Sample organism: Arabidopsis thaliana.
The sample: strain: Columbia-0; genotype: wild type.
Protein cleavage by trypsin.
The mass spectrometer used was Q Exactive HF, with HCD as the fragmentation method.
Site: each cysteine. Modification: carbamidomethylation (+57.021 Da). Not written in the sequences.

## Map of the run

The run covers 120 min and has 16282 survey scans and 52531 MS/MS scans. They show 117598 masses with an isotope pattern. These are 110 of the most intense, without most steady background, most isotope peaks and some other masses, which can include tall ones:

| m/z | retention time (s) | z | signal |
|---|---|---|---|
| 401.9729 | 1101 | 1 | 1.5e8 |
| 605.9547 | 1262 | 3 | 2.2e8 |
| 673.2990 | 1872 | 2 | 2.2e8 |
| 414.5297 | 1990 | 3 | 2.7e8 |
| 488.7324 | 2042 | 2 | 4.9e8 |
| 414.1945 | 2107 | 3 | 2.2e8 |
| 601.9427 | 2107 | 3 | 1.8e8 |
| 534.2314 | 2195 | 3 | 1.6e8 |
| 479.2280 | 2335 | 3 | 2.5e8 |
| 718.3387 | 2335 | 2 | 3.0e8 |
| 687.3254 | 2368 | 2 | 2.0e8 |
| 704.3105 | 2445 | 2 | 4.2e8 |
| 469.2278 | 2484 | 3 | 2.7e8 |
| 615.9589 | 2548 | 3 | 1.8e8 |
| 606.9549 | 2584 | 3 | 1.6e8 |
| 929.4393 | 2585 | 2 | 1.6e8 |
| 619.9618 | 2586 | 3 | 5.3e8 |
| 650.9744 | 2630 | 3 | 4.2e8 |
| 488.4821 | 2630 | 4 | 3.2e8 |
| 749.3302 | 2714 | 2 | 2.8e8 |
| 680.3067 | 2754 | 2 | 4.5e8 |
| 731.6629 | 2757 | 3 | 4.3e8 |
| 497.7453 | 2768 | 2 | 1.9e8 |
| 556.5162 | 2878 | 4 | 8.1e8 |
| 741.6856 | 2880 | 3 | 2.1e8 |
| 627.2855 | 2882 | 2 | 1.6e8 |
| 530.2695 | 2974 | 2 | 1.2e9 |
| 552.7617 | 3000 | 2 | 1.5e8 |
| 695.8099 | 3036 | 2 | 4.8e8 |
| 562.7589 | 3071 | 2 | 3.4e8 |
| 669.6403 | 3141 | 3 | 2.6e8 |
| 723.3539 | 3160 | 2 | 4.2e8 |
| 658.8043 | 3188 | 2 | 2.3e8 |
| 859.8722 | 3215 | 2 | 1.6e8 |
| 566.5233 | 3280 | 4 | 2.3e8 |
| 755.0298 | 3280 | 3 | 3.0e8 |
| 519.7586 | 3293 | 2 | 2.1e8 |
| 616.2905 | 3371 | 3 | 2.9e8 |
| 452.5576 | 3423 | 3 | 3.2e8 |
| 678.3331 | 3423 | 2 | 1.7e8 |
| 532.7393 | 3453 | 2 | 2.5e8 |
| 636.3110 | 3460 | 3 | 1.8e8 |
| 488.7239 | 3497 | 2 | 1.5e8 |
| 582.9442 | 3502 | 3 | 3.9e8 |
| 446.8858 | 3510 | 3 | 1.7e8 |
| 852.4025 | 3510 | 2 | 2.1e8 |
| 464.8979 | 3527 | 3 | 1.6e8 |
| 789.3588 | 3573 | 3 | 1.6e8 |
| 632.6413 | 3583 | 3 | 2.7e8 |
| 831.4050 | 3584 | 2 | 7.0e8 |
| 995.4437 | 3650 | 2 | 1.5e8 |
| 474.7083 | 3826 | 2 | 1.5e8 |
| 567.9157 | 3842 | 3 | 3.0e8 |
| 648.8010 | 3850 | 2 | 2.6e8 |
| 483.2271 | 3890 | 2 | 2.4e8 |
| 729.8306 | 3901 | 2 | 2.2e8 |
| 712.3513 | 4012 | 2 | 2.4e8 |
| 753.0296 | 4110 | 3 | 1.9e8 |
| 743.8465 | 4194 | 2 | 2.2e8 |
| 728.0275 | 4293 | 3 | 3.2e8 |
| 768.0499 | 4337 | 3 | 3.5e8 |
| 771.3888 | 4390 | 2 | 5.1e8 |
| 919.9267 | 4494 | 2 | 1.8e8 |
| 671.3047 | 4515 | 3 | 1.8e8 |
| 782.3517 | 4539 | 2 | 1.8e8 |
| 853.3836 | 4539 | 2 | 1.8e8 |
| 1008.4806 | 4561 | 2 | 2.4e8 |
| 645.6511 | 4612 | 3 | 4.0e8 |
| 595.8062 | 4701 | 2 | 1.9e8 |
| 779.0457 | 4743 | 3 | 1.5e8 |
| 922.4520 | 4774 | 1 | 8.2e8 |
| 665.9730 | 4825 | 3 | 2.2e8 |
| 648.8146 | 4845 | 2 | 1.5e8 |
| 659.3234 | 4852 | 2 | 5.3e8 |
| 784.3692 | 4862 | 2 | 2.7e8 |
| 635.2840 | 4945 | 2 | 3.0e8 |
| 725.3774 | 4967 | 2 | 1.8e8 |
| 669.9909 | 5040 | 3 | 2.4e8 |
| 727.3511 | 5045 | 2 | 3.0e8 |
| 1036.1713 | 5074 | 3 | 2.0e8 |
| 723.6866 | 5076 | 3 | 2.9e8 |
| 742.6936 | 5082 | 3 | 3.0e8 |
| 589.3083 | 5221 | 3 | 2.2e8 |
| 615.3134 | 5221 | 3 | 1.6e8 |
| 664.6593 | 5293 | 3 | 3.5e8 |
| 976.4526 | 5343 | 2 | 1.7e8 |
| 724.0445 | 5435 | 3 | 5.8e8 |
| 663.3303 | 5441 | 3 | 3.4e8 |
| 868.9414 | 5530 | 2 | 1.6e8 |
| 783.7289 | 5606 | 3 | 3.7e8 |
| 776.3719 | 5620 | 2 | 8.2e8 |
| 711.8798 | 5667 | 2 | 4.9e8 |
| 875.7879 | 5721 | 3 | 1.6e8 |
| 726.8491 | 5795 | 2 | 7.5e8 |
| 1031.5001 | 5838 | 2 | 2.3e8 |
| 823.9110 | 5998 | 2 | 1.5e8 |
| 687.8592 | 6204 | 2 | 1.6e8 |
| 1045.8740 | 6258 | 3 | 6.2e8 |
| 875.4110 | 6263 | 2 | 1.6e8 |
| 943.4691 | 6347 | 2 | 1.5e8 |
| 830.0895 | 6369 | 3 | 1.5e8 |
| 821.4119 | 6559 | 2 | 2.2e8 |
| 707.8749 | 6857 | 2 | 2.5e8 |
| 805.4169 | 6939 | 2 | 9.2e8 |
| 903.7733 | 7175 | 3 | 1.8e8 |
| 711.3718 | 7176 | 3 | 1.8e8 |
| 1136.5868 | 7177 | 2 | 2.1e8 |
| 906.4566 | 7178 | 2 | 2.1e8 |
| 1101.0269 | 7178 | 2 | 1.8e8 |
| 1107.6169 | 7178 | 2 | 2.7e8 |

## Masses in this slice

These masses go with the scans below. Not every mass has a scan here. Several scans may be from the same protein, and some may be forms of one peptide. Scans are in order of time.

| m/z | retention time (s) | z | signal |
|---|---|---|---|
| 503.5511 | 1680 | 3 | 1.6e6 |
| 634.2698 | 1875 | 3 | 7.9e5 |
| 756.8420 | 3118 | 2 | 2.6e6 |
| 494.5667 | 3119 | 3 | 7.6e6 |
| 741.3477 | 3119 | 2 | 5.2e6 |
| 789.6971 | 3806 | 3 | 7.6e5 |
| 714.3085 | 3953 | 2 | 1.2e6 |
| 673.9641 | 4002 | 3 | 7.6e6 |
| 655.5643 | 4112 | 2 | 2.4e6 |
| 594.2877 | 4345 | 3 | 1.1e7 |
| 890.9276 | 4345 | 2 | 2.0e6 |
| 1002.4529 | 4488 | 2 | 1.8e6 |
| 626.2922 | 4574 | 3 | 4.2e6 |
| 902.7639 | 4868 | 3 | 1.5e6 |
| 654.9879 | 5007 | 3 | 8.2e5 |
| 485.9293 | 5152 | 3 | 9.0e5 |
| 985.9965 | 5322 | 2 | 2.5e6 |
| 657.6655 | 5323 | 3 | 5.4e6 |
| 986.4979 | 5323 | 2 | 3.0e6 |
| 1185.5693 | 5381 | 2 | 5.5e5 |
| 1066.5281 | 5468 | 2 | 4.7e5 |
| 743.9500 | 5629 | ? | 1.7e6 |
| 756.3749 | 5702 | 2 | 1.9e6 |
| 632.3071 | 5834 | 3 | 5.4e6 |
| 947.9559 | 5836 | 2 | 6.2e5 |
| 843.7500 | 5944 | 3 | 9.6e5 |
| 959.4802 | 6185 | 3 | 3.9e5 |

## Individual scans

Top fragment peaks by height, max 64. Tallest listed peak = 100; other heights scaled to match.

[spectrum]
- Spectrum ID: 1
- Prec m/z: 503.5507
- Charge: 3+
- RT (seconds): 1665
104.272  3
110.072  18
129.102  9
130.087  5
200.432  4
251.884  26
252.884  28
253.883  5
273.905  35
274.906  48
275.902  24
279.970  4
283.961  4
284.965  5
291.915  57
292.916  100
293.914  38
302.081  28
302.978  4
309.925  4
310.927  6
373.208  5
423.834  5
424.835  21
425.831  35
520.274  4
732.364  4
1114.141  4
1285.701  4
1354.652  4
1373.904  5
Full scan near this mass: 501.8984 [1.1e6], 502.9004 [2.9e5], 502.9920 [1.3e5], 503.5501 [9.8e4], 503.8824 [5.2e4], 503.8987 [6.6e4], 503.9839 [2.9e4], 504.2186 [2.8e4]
Matched peaks: H immonium = 110.072; y1-H2O = 129.102; y1-NH3 = 130.087; y3 = 373.208; y4 = 520.274; y6 = 732.364
Putative peptide: HGSENDHPDFPEK (probable, 90%)
From: Serine/threonine-protein kinase haspin homolog (HASPIN, O80528)

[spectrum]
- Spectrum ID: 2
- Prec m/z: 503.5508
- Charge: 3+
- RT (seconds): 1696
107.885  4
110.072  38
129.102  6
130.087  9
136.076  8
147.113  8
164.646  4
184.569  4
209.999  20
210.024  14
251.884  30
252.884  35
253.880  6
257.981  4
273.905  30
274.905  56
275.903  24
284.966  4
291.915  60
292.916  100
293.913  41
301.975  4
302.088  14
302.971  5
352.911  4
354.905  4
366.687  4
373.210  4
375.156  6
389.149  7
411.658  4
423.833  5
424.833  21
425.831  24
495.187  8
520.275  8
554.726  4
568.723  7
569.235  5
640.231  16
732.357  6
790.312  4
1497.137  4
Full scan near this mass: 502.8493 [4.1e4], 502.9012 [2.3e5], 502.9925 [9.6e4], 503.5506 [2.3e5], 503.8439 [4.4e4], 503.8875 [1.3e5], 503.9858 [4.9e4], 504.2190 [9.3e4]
The same precursor as scan 1. The peaks in common include scan 1's y3, y4 and y6.
Matched peaks: H immonium = 110.072; y1-H2O = 129.102; y1-NH3 = 130.087; y1 = 147.113; y3 = 373.210; b7++ = 389.149; b9++ = 495.187; y4 = 520.275; b10++ = 568.723; b6 = 640.231; y6 = 732.357
Putative peptide: HGSENDHPDFPEK (probable, 90%)
From: Serine/threonine-protein kinase haspin homolog (HASPIN, O80528)

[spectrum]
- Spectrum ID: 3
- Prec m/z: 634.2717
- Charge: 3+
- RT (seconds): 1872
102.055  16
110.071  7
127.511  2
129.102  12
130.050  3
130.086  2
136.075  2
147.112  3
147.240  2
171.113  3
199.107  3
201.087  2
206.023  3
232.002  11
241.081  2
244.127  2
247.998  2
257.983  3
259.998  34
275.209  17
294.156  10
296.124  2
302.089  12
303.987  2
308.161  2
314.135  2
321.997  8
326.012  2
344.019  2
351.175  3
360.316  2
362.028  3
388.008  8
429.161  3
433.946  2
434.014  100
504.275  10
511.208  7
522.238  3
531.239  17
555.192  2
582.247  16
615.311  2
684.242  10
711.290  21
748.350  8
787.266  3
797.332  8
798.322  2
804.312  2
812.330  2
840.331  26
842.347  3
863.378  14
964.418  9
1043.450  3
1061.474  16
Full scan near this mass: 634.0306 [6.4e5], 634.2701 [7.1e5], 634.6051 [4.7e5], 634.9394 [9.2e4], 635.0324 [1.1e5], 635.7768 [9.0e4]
Matched peaks: E immonium = 102.055; H immonium = 110.071; a1 = 129.102; y1-NH3 = 130.086; y1 = 147.112; int. PT-CO = 171.113; int. PT = 199.107; int. AE = 201.087; y5-NH3++ = 244.127; y2 = 275.209; b2 = 294.156; int. PTD-H2O = 296.124; y6-H2O++ = 308.161; int. PTD = 314.135; b3 = 351.175; int. PTDD = 429.161; y5 = 504.275; b4 = 511.208; y10-H2O++ = 522.238; y10++ = 531.239; b5 = 582.247; y6-H2O = 615.311; b6 = 711.290; y7 = 748.350; a7 = 812.330; b7 = 840.331; y8 = 863.378; y9 = 964.418; y10-H2O = 1043.450; y10 = 1061.474
Putative peptide: [Carbamyl]-LHGCAEEPTDDEGGDKK (probable, 90%)
From: Putative cell division related protein; 50012-47994 (F24K9.12, Q9CAY2)

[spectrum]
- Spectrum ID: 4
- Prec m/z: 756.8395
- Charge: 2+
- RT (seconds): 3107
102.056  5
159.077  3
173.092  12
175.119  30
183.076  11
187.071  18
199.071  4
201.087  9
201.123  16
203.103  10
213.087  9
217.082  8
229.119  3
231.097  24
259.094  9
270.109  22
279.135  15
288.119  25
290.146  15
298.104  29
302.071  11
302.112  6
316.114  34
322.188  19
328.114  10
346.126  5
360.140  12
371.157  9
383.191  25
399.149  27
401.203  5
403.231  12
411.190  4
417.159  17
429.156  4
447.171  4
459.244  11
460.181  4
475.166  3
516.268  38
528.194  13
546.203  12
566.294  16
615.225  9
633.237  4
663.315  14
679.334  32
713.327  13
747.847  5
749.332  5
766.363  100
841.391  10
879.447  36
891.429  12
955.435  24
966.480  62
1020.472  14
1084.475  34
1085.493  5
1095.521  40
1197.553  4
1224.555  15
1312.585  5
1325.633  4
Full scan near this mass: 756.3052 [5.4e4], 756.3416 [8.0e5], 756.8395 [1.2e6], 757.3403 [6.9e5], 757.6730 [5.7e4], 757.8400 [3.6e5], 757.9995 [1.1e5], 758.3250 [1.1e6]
Matched peaks: a1 = 102.056; a2 = 173.092; y1 = 175.119; b2-H2O = 183.076; b2 = 201.087; a3 = 288.119; y2 = 290.146; b3-H2O = 298.104; b3 = 316.114; y3 = 403.231; b4-H2O = 411.190; y4 = 566.294; y5 = 713.327; y6 = 841.391; y7-CH4SO = 891.429; y7 = 955.435; y8-CH4SO = 1020.472; y8 = 1084.475; y9 = 1197.553; y10 = 1312.585
Putative peptide: EADIENQM[Oxidation]YLDR (probable, 90%)
From: hypothetical protein (AN1_LOCUS7394, A0A654ERL1)
Another precursor seems to contribute: ADTEESISYGHFR, charge 2, m/z 756.34; its peaks: b2 = 187.071; y2 = 322.188; b4 = 417.159; y3 = 459.244; y4 = 516.268; b5 = 546.203; b6 = 633.237; y5 = 679.334; y6 = 766.363; y7 = 879.447; y8 = 966.480; y9 = 1095.521

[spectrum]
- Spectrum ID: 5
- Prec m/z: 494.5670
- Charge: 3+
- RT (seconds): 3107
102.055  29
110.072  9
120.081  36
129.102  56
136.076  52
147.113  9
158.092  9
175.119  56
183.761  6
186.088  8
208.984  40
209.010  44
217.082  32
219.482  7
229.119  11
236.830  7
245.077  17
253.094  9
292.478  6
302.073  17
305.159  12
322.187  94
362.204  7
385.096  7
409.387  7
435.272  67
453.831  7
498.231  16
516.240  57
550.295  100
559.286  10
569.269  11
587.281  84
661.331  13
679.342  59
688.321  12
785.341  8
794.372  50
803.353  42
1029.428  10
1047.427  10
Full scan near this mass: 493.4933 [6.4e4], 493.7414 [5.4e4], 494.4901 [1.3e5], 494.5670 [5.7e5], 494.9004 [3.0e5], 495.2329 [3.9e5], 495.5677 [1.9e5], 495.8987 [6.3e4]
Matched peaks: a1 = 102.055; F immonium = 120.081; y1-NH3 = 158.092; y1 = 175.119; int. TD = 217.082; int. DI = 229.119; int. DE = 245.077; y2-NH3 = 305.159; y2 = 322.187; y3 = 435.272; b4-H2O = 498.231; b4 = 516.240; y4 = 550.295; a5 = 559.286; b5-H2O = 569.269; b5 = 587.281; y5-H2O = 661.331; y5 = 679.342; b6 = 688.321; b7-H2O = 785.341; y6 = 794.372; b7 = 803.353; b9-H2O = 1029.428; b9 = 1047.427
Putative peptide: ERTEATDEDIFR (confident, 99%)
From: Nuclear pore complex protein NUP133 (NUP133, F4IGA5)

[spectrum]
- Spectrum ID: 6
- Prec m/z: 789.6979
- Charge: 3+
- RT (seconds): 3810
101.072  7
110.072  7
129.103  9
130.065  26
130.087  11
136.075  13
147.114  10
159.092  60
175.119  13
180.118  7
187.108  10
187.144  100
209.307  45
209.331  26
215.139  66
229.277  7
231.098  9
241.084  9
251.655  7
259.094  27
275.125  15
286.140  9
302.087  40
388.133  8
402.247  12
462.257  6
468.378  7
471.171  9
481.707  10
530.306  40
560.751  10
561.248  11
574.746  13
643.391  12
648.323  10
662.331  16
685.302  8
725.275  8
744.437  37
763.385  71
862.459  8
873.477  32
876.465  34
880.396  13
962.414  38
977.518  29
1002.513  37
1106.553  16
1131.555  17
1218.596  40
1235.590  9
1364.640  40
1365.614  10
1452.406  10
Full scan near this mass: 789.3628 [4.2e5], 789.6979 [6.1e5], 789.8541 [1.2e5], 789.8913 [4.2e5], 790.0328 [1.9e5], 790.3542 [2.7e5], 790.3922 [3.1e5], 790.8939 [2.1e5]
Matched peaks: Q immonium = 101.072; H immonium = 110.072; W immonium = 159.092; y1 = 175.119; b2 = 275.125; int. EEE = 388.133; y3 = 402.247; b9++ = 481.707; y4 = 530.306; b5 = 561.248; b10++ = 574.746; y5 = 643.391; y6 = 744.437; y7 = 873.477; b9 = 962.414; y8 = 1002.513; y9 = 1131.555; y10 = 1218.596
Putative peptide: HHQASTNEGWSEEETLQNLR isolated at M+1 (confident, 99%)
From: Nuclear pore complex protein NUP133 (NUP133, F4IGA5)

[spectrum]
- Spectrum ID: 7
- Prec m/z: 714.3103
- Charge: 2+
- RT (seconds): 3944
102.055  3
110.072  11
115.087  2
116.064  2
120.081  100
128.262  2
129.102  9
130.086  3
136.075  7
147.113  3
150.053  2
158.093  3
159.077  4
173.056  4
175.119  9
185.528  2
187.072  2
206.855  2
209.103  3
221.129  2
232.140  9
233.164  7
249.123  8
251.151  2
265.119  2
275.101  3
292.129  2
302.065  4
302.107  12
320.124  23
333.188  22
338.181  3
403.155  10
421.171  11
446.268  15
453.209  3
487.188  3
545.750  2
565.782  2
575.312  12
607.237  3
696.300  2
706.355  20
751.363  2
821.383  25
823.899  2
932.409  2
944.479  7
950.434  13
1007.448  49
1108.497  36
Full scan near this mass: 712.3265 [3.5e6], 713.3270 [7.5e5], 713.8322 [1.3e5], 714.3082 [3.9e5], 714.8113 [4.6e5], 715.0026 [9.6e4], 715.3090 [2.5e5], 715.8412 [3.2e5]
Matched peaks: E immonium = 102.055; F immonium = 120.081; y1-NH3 = 158.093; int. TG = 159.077; b2 = 173.056; y1 = 175.119; int. GE = 187.072; int. FT-CO = 221.129; y2 = 232.140; int. FT = 249.123; a3 = 292.129; b3 = 320.124; y3 = 333.188; b4 = 421.171; y4 = 446.268; y10-H2O++ = 545.750; y5 = 575.312; b6 = 607.237; y6 = 706.355; y7 = 821.383; y8-H2O = 932.409; y8 = 950.434; y9 = 1007.448; y10 = 1108.497
Putative peptide: DGFTGEDMEITGR (confident, 99%)
From: Myb-like domain-containing protein (AN1_LOCUS24277, A0A5S9Y9S8)

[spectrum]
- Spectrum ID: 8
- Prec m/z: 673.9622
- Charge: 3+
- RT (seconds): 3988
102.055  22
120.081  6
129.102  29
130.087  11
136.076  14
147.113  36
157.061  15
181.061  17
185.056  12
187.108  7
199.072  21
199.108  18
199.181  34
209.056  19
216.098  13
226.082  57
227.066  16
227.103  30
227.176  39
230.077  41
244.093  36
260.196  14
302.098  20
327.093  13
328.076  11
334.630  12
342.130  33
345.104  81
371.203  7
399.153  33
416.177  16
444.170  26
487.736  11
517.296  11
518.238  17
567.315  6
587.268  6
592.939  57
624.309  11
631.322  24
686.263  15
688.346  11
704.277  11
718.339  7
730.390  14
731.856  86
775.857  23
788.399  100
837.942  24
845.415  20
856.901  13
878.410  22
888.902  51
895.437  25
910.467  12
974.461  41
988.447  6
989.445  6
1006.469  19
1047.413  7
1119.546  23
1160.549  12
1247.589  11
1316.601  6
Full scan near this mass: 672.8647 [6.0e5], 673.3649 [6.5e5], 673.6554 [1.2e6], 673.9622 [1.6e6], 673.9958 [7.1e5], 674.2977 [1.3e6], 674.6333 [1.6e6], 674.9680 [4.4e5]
Matched peaks: a1 = 102.055; y1-H2O = 129.102; y1-NH3 = 130.087; y1 = 147.113; a2 = 216.098; b2-H2O = 226.082; b2-NH3 = 227.066; b2 = 244.093; int. PED = 342.130; y3 = 371.203; y8++ = 487.736; y4 = 518.238; y16+++ = 592.939; y5 = 631.322; y13++ = 718.339; y6 = 730.390; y14++ = 775.857; y7 = 845.415; y16-CH4SO++ = 856.901; y16++ = 888.902; y8-CH4SO = 910.467; y8 = 974.461; y10 = 1160.549; y11 = 1247.589
Putative peptide: ENPEDSTSSVEDVLM[Oxidation]SHK (confident, 99%)
From: Nuclear pore complex protein NUP133 (NUP133, F4IGA5)

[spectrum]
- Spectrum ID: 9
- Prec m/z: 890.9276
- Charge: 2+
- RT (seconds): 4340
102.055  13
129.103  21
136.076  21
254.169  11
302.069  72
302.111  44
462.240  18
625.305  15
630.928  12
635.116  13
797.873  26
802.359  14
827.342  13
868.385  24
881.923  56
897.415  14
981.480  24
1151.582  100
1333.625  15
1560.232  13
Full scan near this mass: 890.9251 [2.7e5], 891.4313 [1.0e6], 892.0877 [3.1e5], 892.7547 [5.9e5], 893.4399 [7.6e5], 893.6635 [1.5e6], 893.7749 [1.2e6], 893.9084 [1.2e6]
Matched peaks: a1 = 102.055; Y immonium = 136.076; y3 = 462.240; y4 = 625.305; y6 = 868.385; parent-H2O++ = 881.923; y7 = 981.480; y9 = 1151.582
Putative peptide: EEENKGLLNEYWTR (probable, 90%)
From: Nuclear pore complex protein NUP133 (NUP133, F4IGA5)

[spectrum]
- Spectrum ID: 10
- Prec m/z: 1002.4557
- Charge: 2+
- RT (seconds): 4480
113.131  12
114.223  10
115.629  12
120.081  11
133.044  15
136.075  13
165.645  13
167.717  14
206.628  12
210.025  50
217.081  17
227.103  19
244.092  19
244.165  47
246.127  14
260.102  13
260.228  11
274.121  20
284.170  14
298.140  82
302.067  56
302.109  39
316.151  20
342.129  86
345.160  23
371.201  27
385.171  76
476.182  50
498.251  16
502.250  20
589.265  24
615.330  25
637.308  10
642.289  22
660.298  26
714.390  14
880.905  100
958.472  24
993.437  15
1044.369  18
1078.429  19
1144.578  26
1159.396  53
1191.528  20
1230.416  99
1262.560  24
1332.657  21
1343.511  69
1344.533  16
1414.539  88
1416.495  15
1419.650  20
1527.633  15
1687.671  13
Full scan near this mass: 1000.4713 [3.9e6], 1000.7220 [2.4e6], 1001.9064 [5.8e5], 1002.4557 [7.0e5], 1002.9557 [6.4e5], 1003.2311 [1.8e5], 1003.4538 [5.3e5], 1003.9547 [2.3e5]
Against scan 8, the neutral mass is about 15.97 Da lighter. Shared peaks include that scan's b2 and y3. Moved by the same mass, divided by the ion's charge: that scan's y8 to 958.472, y10 to 1144.578, y16++ to 880.905.
Matched peaks: b2 = 244.092; y2 = 284.170; int. SVE-H2O = 298.140; int. SVE = 316.151; int. PED = 342.129; y3 = 371.201; y4 = 502.250; y5 = 615.330; y6 = 714.390; y16++ = 880.905; y8 = 958.472; parent-H2O++ = 993.437; y10 = 1144.578; y12 = 1332.657; y13 = 1419.650
Putative peptide: ENPEDSTSSVEDVLMSHK (probable, 90%)
From: Nuclear pore complex protein NUP133 (NUP133, F4IGA5)

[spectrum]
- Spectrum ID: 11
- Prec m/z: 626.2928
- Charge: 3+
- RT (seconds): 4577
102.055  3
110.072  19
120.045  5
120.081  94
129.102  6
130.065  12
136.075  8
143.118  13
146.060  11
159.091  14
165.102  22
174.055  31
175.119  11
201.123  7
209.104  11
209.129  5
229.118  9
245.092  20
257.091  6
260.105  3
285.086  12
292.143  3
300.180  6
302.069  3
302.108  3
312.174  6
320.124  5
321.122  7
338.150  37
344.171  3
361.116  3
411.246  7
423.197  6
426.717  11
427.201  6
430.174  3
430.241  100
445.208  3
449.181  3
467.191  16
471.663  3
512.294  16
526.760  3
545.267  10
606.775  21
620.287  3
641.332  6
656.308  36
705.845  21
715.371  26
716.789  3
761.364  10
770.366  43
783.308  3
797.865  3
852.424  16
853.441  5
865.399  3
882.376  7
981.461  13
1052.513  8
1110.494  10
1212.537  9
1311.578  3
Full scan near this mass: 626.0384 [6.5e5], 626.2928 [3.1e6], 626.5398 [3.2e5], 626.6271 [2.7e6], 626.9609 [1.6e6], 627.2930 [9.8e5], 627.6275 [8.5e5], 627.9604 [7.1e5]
Matched peaks: E immonium = 102.055; H immonium = 110.072; F immonium = 120.081; W immonium = 159.091; y1 = 175.119; int. EV-CO = 201.123; int. EV = 229.118; int. VC = 260.105; int. W[Trp->Kynurenin]E = 320.124; b2 = 338.150; int. CAE = 361.116; int. HGID = 423.197; y8++ = 426.717; y4 = 430.241; b3-H2O = 449.181; b3 = 467.191; y10++ = 526.760; y5 = 545.267; y11++ = 606.775; parent-H2O+++ = 620.287; y6-NH3 = 641.332; y12++ = 656.308; y13++ = 705.845; y7 = 715.371; y14-H2O++ = 761.364; y14++ = 770.366; y8 = 852.424; y15++ = 865.399; y9 = 981.461; y10 = 1052.513; y11 = 1212.537
Putative peptide: FW[Trp->Kynurenin]EVVCAEHGIDPTGR (probable, 90%)
From: Tubulin beta-3 chain (TUBB3, Q9ASR0)

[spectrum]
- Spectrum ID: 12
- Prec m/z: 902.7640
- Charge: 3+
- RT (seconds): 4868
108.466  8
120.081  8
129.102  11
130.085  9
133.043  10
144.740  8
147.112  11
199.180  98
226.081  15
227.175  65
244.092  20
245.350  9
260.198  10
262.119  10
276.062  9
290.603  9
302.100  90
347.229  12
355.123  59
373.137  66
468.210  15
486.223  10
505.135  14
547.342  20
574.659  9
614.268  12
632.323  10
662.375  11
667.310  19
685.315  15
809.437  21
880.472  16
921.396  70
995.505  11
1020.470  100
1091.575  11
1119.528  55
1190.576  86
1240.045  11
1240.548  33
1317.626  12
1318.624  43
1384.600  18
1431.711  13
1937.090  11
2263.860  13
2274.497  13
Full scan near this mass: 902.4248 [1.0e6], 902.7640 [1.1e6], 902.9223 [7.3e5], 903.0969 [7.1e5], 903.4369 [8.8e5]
Matched peaks: F immonium = 120.081; y1-H2O = 129.102; y1-NH3 = 130.085; C(cam) immonium = 133.043; y1 = 147.112; a2 = 199.180; b2 = 227.175; y2 = 260.198; y3 = 347.229; int. CDND = 505.135; y5 = 547.342; y6 = 662.375; y7 = 809.437; y8 = 880.472; y9 = 995.505; y22++ = 1240.045; y22++ 13C = 1240.548; y12 = 1384.600
Putative peptide: ILENSAIHQESVCDNDAFDSLSLK isolated at M+1 (likely, 80%) / ILEN[Deamidated]SAIHQESVCDNDAFDSLSLK (unlikely, 10%)
A deamidated peptide is hard to tell from a heavier isotope of the unmodified one.
From: Serine/threonine-protein kinase haspin homolog (HASPIN, O80528)

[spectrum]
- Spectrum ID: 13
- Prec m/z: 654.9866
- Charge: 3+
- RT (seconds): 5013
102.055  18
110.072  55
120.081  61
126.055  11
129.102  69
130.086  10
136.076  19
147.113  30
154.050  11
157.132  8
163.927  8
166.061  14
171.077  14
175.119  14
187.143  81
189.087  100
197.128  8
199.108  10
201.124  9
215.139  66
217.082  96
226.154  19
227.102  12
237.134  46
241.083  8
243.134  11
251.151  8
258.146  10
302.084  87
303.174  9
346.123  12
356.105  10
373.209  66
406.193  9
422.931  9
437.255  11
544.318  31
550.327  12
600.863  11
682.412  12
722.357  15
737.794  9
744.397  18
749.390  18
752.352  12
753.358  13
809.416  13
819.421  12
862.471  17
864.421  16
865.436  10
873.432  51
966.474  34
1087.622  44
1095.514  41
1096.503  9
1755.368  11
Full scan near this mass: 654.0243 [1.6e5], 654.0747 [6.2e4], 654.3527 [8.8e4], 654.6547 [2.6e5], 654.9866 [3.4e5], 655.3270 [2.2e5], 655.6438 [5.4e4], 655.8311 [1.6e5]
Matched peaks: E immonium = 102.055; F immonium = 120.081; y1 = 175.119; a2 = 189.087; b2 = 217.082; y2 = 303.174; b3 = 346.123; y9++ = 544.318; y10++ = 600.863; y13++ = 744.397; y6 = 749.390; y7 = 862.471; y15-H2O++ = 864.421; y15++ = 873.432; y9 = 1087.622
Putative peptide: SEEEDGDIPKIEAVFQR isolated at M+1 (confident, 99%)
From: Serine/threonine-protein kinase haspin homolog (HASPIN, O80528)

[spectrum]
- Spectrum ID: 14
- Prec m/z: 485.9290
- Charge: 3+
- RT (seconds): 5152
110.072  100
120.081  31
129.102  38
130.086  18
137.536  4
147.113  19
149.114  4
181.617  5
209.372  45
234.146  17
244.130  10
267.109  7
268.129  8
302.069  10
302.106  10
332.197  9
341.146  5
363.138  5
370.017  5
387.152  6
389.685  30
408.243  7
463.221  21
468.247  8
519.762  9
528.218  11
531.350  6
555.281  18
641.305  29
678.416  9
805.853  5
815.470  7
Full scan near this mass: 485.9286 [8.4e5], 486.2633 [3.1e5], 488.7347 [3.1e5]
Matched peaks: H immonium = 110.072; F immonium = 120.081; y1-H2O = 129.102; y1-NH3 = 130.086; y1 = 147.113; y2 = 234.146; b2 = 267.109; int. FLA = 332.197; b3-H2O = 363.138; b6++ = 389.685; y7++ = 408.243; b7++ = 463.221; b8++ = 519.762; b4 = 528.218; y5 = 531.350; b9++ = 555.281; b5 = 641.305; y6 = 678.416; y7 = 815.470
Putative peptide: HENFLHFLALSK (confident, 99%)
From: Nuclear pore complex protein NUP133 (NUP133, F4IGA5)

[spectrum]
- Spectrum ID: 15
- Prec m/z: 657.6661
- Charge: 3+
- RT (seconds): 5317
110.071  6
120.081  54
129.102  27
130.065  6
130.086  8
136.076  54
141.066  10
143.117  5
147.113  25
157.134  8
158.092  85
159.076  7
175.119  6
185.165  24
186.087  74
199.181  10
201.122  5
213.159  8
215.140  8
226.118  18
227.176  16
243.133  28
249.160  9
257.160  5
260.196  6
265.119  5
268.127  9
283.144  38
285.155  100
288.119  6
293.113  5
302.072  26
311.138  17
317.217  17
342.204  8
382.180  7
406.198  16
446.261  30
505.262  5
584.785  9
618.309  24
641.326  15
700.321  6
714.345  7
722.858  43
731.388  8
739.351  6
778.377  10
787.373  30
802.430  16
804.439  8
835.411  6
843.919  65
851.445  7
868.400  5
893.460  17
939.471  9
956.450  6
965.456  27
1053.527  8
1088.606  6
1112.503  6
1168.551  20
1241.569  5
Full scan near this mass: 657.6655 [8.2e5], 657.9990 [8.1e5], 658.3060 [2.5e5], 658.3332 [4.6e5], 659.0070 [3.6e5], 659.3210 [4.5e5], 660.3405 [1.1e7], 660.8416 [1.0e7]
Matched peaks: H immonium = 110.071; y1-H2O = 129.102; y1-NH3 = 130.086; Y immonium = 136.076; y1 = 147.113; a2 = 158.092; int. VL-CO = 185.165; b2 = 186.087; int. VL = 213.159; int. LE-CO = 215.140; int. LE = 243.133; a3 = 257.160; y2 = 260.196; int. EY-CO = 265.119; b3-NH3 = 268.127; b3 = 285.155; int. EY = 293.113; y3 = 317.217; int. VLE = 342.204; int. LEY = 406.198; y4 = 446.261; int. VLEY = 505.262; y11++ = 584.785; y6 = 618.309; y12++ = 641.326; y13-NH3++ = 714.345; y13++ = 722.858; y7 = 731.388; y14-H2O++ = 778.377; y14++ = 787.373; y8 = 802.430; y15-NH3++ = 835.411; y15++ = 843.919; y16++ = 893.460; y10 = 1053.527; y11 = 1168.551
Putative peptide: NAVLEYIDNHALGDEGIK (confident, 99%)
From: Myb-like domain-containing protein (AN1_LOCUS24277, A0A5S9Y9S8)

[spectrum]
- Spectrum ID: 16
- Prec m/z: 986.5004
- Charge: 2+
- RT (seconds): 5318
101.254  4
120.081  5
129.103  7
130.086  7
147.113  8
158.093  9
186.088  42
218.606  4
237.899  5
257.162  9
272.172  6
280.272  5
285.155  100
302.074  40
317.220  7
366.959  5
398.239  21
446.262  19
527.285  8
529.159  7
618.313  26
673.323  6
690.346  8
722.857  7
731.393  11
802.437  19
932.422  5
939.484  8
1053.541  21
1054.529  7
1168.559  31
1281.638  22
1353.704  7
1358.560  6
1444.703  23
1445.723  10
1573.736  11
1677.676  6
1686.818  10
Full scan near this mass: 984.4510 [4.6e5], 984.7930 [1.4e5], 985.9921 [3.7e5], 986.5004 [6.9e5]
Matched peaks: y1-H2O = 129.103; y1-NH3 = 130.086; y1 = 147.113; a2 = 158.093; b2 = 186.088; a3 = 257.162; b3 = 285.155; y3 = 317.220; b4 = 398.239; y4 = 446.262; b5 = 527.285; y6 = 618.313; b6-NH3 = 673.323; b6 = 690.346; y13++ = 722.857; y7 = 731.393; y8 = 802.437; y9 = 939.484; y10 = 1053.541; y11 = 1168.559; y12 = 1281.638; b12 = 1353.704; y13 = 1444.703; y14 = 1573.736; y15 = 1686.818
Putative peptide: NAVLEYIDNHALGDEGIK isolated at M+1 (confident, 99%)
From: Myb-like domain-containing protein (AN1_LOCUS24277, A0A5S9Y9S8)

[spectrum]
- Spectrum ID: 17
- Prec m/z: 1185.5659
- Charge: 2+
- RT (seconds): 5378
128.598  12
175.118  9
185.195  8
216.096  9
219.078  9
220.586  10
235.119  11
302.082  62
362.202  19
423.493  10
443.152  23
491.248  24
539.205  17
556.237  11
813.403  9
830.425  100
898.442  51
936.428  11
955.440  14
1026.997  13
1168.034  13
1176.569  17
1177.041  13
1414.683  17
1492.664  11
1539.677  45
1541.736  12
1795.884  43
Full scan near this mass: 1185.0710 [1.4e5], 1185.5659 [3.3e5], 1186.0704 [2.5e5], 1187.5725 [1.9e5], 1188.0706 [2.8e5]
Matched peaks: int. NT = 216.096; int. PH = 235.119; y3 = 362.202; b5-H2O = 443.152; y4 = 491.248; b6-H2O = 556.237; y7-NH3 = 813.403; y7 = 830.425; y16++ = 898.442; b9 = 955.440; y19++ = 1026.997; parent-NH3++ = 1176.569; y13 = 1414.683; b15 = 1539.677; y16 = 1795.884
Putative peptide: NSDGSIPHFGDELGLPLEENTK isolated at M+1 (probable, 90%)
From: Protein FAM91A1 (C24_LOCUS3421, A0A5S9WLU8)

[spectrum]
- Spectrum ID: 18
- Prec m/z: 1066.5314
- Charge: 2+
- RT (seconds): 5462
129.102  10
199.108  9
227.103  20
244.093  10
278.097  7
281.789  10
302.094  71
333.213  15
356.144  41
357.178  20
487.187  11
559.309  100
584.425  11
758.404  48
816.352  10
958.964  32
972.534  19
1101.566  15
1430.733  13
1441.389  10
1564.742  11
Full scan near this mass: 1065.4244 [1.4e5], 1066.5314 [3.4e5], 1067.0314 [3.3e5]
Matched peaks: y1-H2O = 129.102; int. TP = 199.108; int. PE = 227.103; y3 = 333.213; int. PEE = 356.144; int. PEEM = 487.187; y5 = 559.309; y7 = 758.404; y17++ = 958.964; y9 = 972.534; y10 = 1101.566; y13 = 1430.733
Putative peptide: LTPEEMSELETIAQPESVK isolated at M+1 (probable, 90%)
From: Probable aldo-keto reductase 3 (At1g60690, O22707)

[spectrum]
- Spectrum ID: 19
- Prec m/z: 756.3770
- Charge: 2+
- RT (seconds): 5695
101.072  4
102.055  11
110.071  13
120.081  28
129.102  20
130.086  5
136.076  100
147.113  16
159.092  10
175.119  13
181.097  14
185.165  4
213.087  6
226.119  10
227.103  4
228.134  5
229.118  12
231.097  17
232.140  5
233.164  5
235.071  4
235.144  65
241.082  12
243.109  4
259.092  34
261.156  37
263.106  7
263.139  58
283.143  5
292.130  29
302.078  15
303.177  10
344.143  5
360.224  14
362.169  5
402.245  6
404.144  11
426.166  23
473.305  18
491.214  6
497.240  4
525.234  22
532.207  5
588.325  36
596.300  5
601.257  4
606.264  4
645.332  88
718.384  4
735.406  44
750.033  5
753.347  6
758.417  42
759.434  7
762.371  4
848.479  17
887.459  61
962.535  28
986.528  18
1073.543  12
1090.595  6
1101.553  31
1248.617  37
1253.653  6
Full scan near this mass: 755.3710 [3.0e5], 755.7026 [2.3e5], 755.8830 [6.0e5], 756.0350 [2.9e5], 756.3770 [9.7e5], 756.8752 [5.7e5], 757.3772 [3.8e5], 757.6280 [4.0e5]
Matched peaks: Q immonium = 101.072; a1 = 102.055; F immonium = 120.081; y1-H2O = 129.102; y1-NH3 = 130.086; Y immonium = 136.076; y1 = 147.113; a2 = 231.097; b2-H2O = 241.082; b2 = 259.092; y2 = 261.156; y3 = 360.224; b3-H2O = 404.144; y4 = 473.305; b4-H2O = 532.207; y5 = 588.325; y6-NH3 = 718.384; y6 = 735.406; y7 = 848.479; y8 = 962.535; y9-NH3 = 1073.543; y9 = 1090.595; y10 = 1253.653
Putative peptide: EEYQNLFDLVNK (probable, 90%)
From: Myb-like domain-containing protein (AN1_LOCUS24277, A0A5S9Y9S8)
Another precursor seems to contribute: VYFDVEIGGEVAGR, charge 2, m/z 755.88; its peaks: y1 = 175.119; y2 = 232.140; b2 = 263.139; y3 = 303.177; y4 = 402.245; b4 = 525.234; y7 = 645.332; b6 = 753.347; y8 = 758.417; y9 = 887.459; y10 = 986.528; y11 = 1101.553; y12 = 1248.617

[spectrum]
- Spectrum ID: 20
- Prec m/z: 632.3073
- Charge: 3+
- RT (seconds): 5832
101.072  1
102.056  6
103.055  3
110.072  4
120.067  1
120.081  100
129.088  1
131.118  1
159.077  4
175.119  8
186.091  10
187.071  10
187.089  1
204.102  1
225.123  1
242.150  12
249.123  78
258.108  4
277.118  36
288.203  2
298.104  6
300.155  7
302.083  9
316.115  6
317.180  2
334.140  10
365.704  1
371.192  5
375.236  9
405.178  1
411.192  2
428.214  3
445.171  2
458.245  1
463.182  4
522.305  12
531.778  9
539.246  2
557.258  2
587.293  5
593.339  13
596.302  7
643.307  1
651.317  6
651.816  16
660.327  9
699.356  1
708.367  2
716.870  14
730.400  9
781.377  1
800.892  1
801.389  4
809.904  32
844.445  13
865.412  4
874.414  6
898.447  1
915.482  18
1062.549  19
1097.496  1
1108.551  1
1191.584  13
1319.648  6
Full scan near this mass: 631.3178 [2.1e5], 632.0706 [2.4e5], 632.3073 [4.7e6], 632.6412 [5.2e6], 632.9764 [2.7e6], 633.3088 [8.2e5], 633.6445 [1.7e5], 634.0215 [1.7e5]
Matched peaks: Q immonium = 101.072; E immonium = 102.056; H immonium = 110.072; F immonium = 120.081; int. EG-CO = 159.077; y1 = 175.119; int. EG = 187.071; int. LQ = 242.150; a2 = 249.123; int. QE = 258.108; b2 = 277.118; y2 = 288.203; int. EGE-H2O = 298.104; int. GEL = 300.155; int. EGE = 316.115; b3 = 334.140; y6++ = 365.704; int. ELQ = 371.192; y3 = 375.236; int. QEF = 405.178; int. GELQ = 428.214; b4-H2O = 445.171; y8++ = 458.245; b4 = 463.182; y4 = 522.305; y9++ = 531.778; y10-H2O++ = 587.293; y5 = 593.339; y10++ = 596.302; y11-H2O++ = 651.317; y11-NH3++ = 651.816; y11++ = 660.327; y12++ = 716.870; y6 = 730.400; y14-H2O++ = 800.892; y14-NH3++ = 801.389; y14++ = 809.904; y7 = 844.445; y15-H2O++ = 865.412; y8-NH3 = 898.447; y8 = 915.482; y9 = 1062.549; y10 = 1191.584; y11 = 1319.648
Putative peptide: FEGELQEFANHAFSLR (confident, 99%)
From: Protein FAM91A1 (C24_LOCUS3421, A0A5S9WLU8)

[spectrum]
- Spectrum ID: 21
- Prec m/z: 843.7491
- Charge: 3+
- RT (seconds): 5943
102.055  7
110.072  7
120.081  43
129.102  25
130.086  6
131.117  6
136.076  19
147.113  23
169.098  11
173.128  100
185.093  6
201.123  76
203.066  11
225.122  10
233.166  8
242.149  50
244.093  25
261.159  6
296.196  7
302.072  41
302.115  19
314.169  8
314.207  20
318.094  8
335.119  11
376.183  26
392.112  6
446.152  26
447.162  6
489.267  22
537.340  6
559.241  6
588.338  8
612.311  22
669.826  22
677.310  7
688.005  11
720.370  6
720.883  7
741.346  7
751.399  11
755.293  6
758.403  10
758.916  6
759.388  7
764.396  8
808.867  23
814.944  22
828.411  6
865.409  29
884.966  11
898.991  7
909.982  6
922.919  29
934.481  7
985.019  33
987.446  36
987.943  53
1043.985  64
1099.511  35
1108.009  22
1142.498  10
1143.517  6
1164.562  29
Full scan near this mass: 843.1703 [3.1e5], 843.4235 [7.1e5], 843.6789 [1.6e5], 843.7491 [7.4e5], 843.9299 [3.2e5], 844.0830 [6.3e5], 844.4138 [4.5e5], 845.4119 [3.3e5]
Matched peaks: E immonium = 102.055; F immonium = 120.081; Y immonium = 136.076; a2 = 173.128; b2 = 201.123; int. LQ = 242.149; b3-H2O = 296.196; b3 = 314.207; b5-H2O = 537.340; y12++ = 612.311; y13++ = 669.826; y15++ = 808.867; y16++ = 865.409; y17++ = 922.919; y18++ = 987.446; y18++ 13C = 987.943; y19++ = 1043.985; y20-NH3++ = 1099.511; y20++ = 1108.009; y21++ = 1164.562
Putative peptide: TVLQLEDIYDDATESSFGGGVRR isolated at M+1 (probable, 90%)
From: Protein phosphatase 2C 29 (PLL1, O82302)

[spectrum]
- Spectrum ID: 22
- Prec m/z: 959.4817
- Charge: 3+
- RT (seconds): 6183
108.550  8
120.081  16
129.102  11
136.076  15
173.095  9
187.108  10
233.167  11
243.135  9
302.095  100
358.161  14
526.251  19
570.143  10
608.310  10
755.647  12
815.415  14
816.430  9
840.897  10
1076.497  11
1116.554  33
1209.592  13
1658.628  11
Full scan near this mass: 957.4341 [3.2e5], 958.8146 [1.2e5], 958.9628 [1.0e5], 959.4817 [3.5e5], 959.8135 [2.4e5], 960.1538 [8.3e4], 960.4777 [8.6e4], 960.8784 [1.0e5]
Matched peaks: y1-H2O = 129.102; b2 = 243.135; b3 = 358.161; b5-H2O = 526.251; y20++ = 1116.554; y22++ = 1209.592
Putative peptide: ELDVSVPLDMSNLQDSAIEEDLSVKK isolated at M+2 (possible, 60%)
From: Uncharacterized protein (C24_LOCUS13339, A0A5S9XE43), if the peptide is right

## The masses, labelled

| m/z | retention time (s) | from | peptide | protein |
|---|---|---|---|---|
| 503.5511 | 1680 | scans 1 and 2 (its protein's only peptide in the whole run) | HGSENDHPDFPEK | HASPIN (rests on one peptide) |
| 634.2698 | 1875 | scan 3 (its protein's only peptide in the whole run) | [Carbamyl]-LHGCAEEPTDDEGGDKK | F24K9.12 (rests on one peptide) |
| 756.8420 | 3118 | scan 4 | EADIENQM[Oxidation]YLDR | hypothetical protein (A0A654ERL1) |
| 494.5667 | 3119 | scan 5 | ERTEATDEDIFR | NUP133 |
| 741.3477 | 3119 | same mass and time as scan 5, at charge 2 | ERTEATDEDIFR | NUP133 |
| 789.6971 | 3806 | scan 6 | HHQASTNEGWSEEETLQNLR isolated at M+1 | NUP133 |
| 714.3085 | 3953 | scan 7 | DGFTGEDMEITGR | Myb-like domain-containing protein (A0A5S9Y9S8) |
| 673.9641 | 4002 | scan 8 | ENPEDSTSSVEDVLM[Oxidation]SHK | NUP133 |
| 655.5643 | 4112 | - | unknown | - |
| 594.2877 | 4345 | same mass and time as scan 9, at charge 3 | EEENKGLLNEYWTR | NUP133 |
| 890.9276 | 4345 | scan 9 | EEENKGLLNEYWTR | NUP133 |
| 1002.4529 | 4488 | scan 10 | ENPEDSTSSVEDVLMSHK | NUP133 |
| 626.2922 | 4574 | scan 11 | FW[Trp->Kynurenin]EVVCAEHGIDPTGR | TUBB3 |
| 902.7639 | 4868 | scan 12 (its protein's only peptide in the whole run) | ILENSAIHQESVCDNDAFDSLSLK isolated at M+1 (uncertain) | HASPIN (rests on one peptide) |
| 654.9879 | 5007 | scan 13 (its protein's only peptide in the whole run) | SEEEDGDIPKIEAVFQR isolated at M+1 | HASPIN (rests on one peptide) |
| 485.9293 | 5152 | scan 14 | HENFLHFLALSK | NUP133 |
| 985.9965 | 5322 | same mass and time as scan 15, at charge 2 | NAVLEYIDNHALGDEGIK | Myb-like domain-containing protein (A0A5S9Y9S8) |
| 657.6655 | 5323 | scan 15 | NAVLEYIDNHALGDEGIK | Myb-like domain-containing protein (A0A5S9Y9S8) |
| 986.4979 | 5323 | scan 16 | NAVLEYIDNHALGDEGIK isolated at M+1 | Myb-like domain-containing protein (A0A5S9Y9S8) |
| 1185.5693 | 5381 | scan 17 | NSDGSIPHFGDELGLPLEENTK isolated at M+1 | Protein FAM91A1 (A0A5S9WLU8) |
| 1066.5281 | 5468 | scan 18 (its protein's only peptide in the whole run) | LTPEEMSELETIAQPESVK isolated at M+1 | At1g60690 (rests on one peptide) |
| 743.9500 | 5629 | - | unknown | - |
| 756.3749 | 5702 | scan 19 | EEYQNLFDLVNK | Myb-like domain-containing protein (A0A5S9Y9S8) |
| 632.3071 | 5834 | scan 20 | FEGELQEFANHAFSLR | Protein FAM91A1 (A0A5S9WLU8) |
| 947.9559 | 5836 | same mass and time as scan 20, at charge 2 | FEGELQEFANHAFSLR | Protein FAM91A1 (A0A5S9WLU8) |
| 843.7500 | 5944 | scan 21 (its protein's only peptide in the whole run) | TVLQLEDIYDDATESSFGGGVRR isolated at M+1 | PLL1 (rests on one peptide) |
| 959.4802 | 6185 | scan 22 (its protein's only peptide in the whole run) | ELDVSVPLDMSNLQDSAIEEDLSVKK isolated at M+2 (uncertain) | Uncharacterized protein (A0A5S9XE43), if the peptide is right (rests on one peptide) |

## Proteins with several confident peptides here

- Scans 1, 2, 12 and 13: 3 peptides of Serine/threonine-protein kinase haspin homolog (HASPIN, O80528). These scans cover residues 14-30, 175-198 and 386-398 of its 599 residues.
- Scans 5, 6, 8, 9, 10 and 14: 5 peptides of Nuclear pore complex protein NUP133 (NUP133, F4IGA5). These scans cover residues 663-674, 890-903, 928-939, 1183-1202 and 1235-1252 of its 1285 residues.
- Scans 7, 15, 16 and 19: 3 peptides of Myb-like domain-containing protein (AN1_LOCUS24277, A0A5S9Y9S8). These scans cover residues 49-61, 319-336 and 435-446 of its 589 residues.
- Scans 17 and 20: 2 peptides of Protein FAM91A1 (C24_LOCUS3421, A0A5S9WLU8). These scans cover residues 472-487 and 777-798 of its 1054 residues.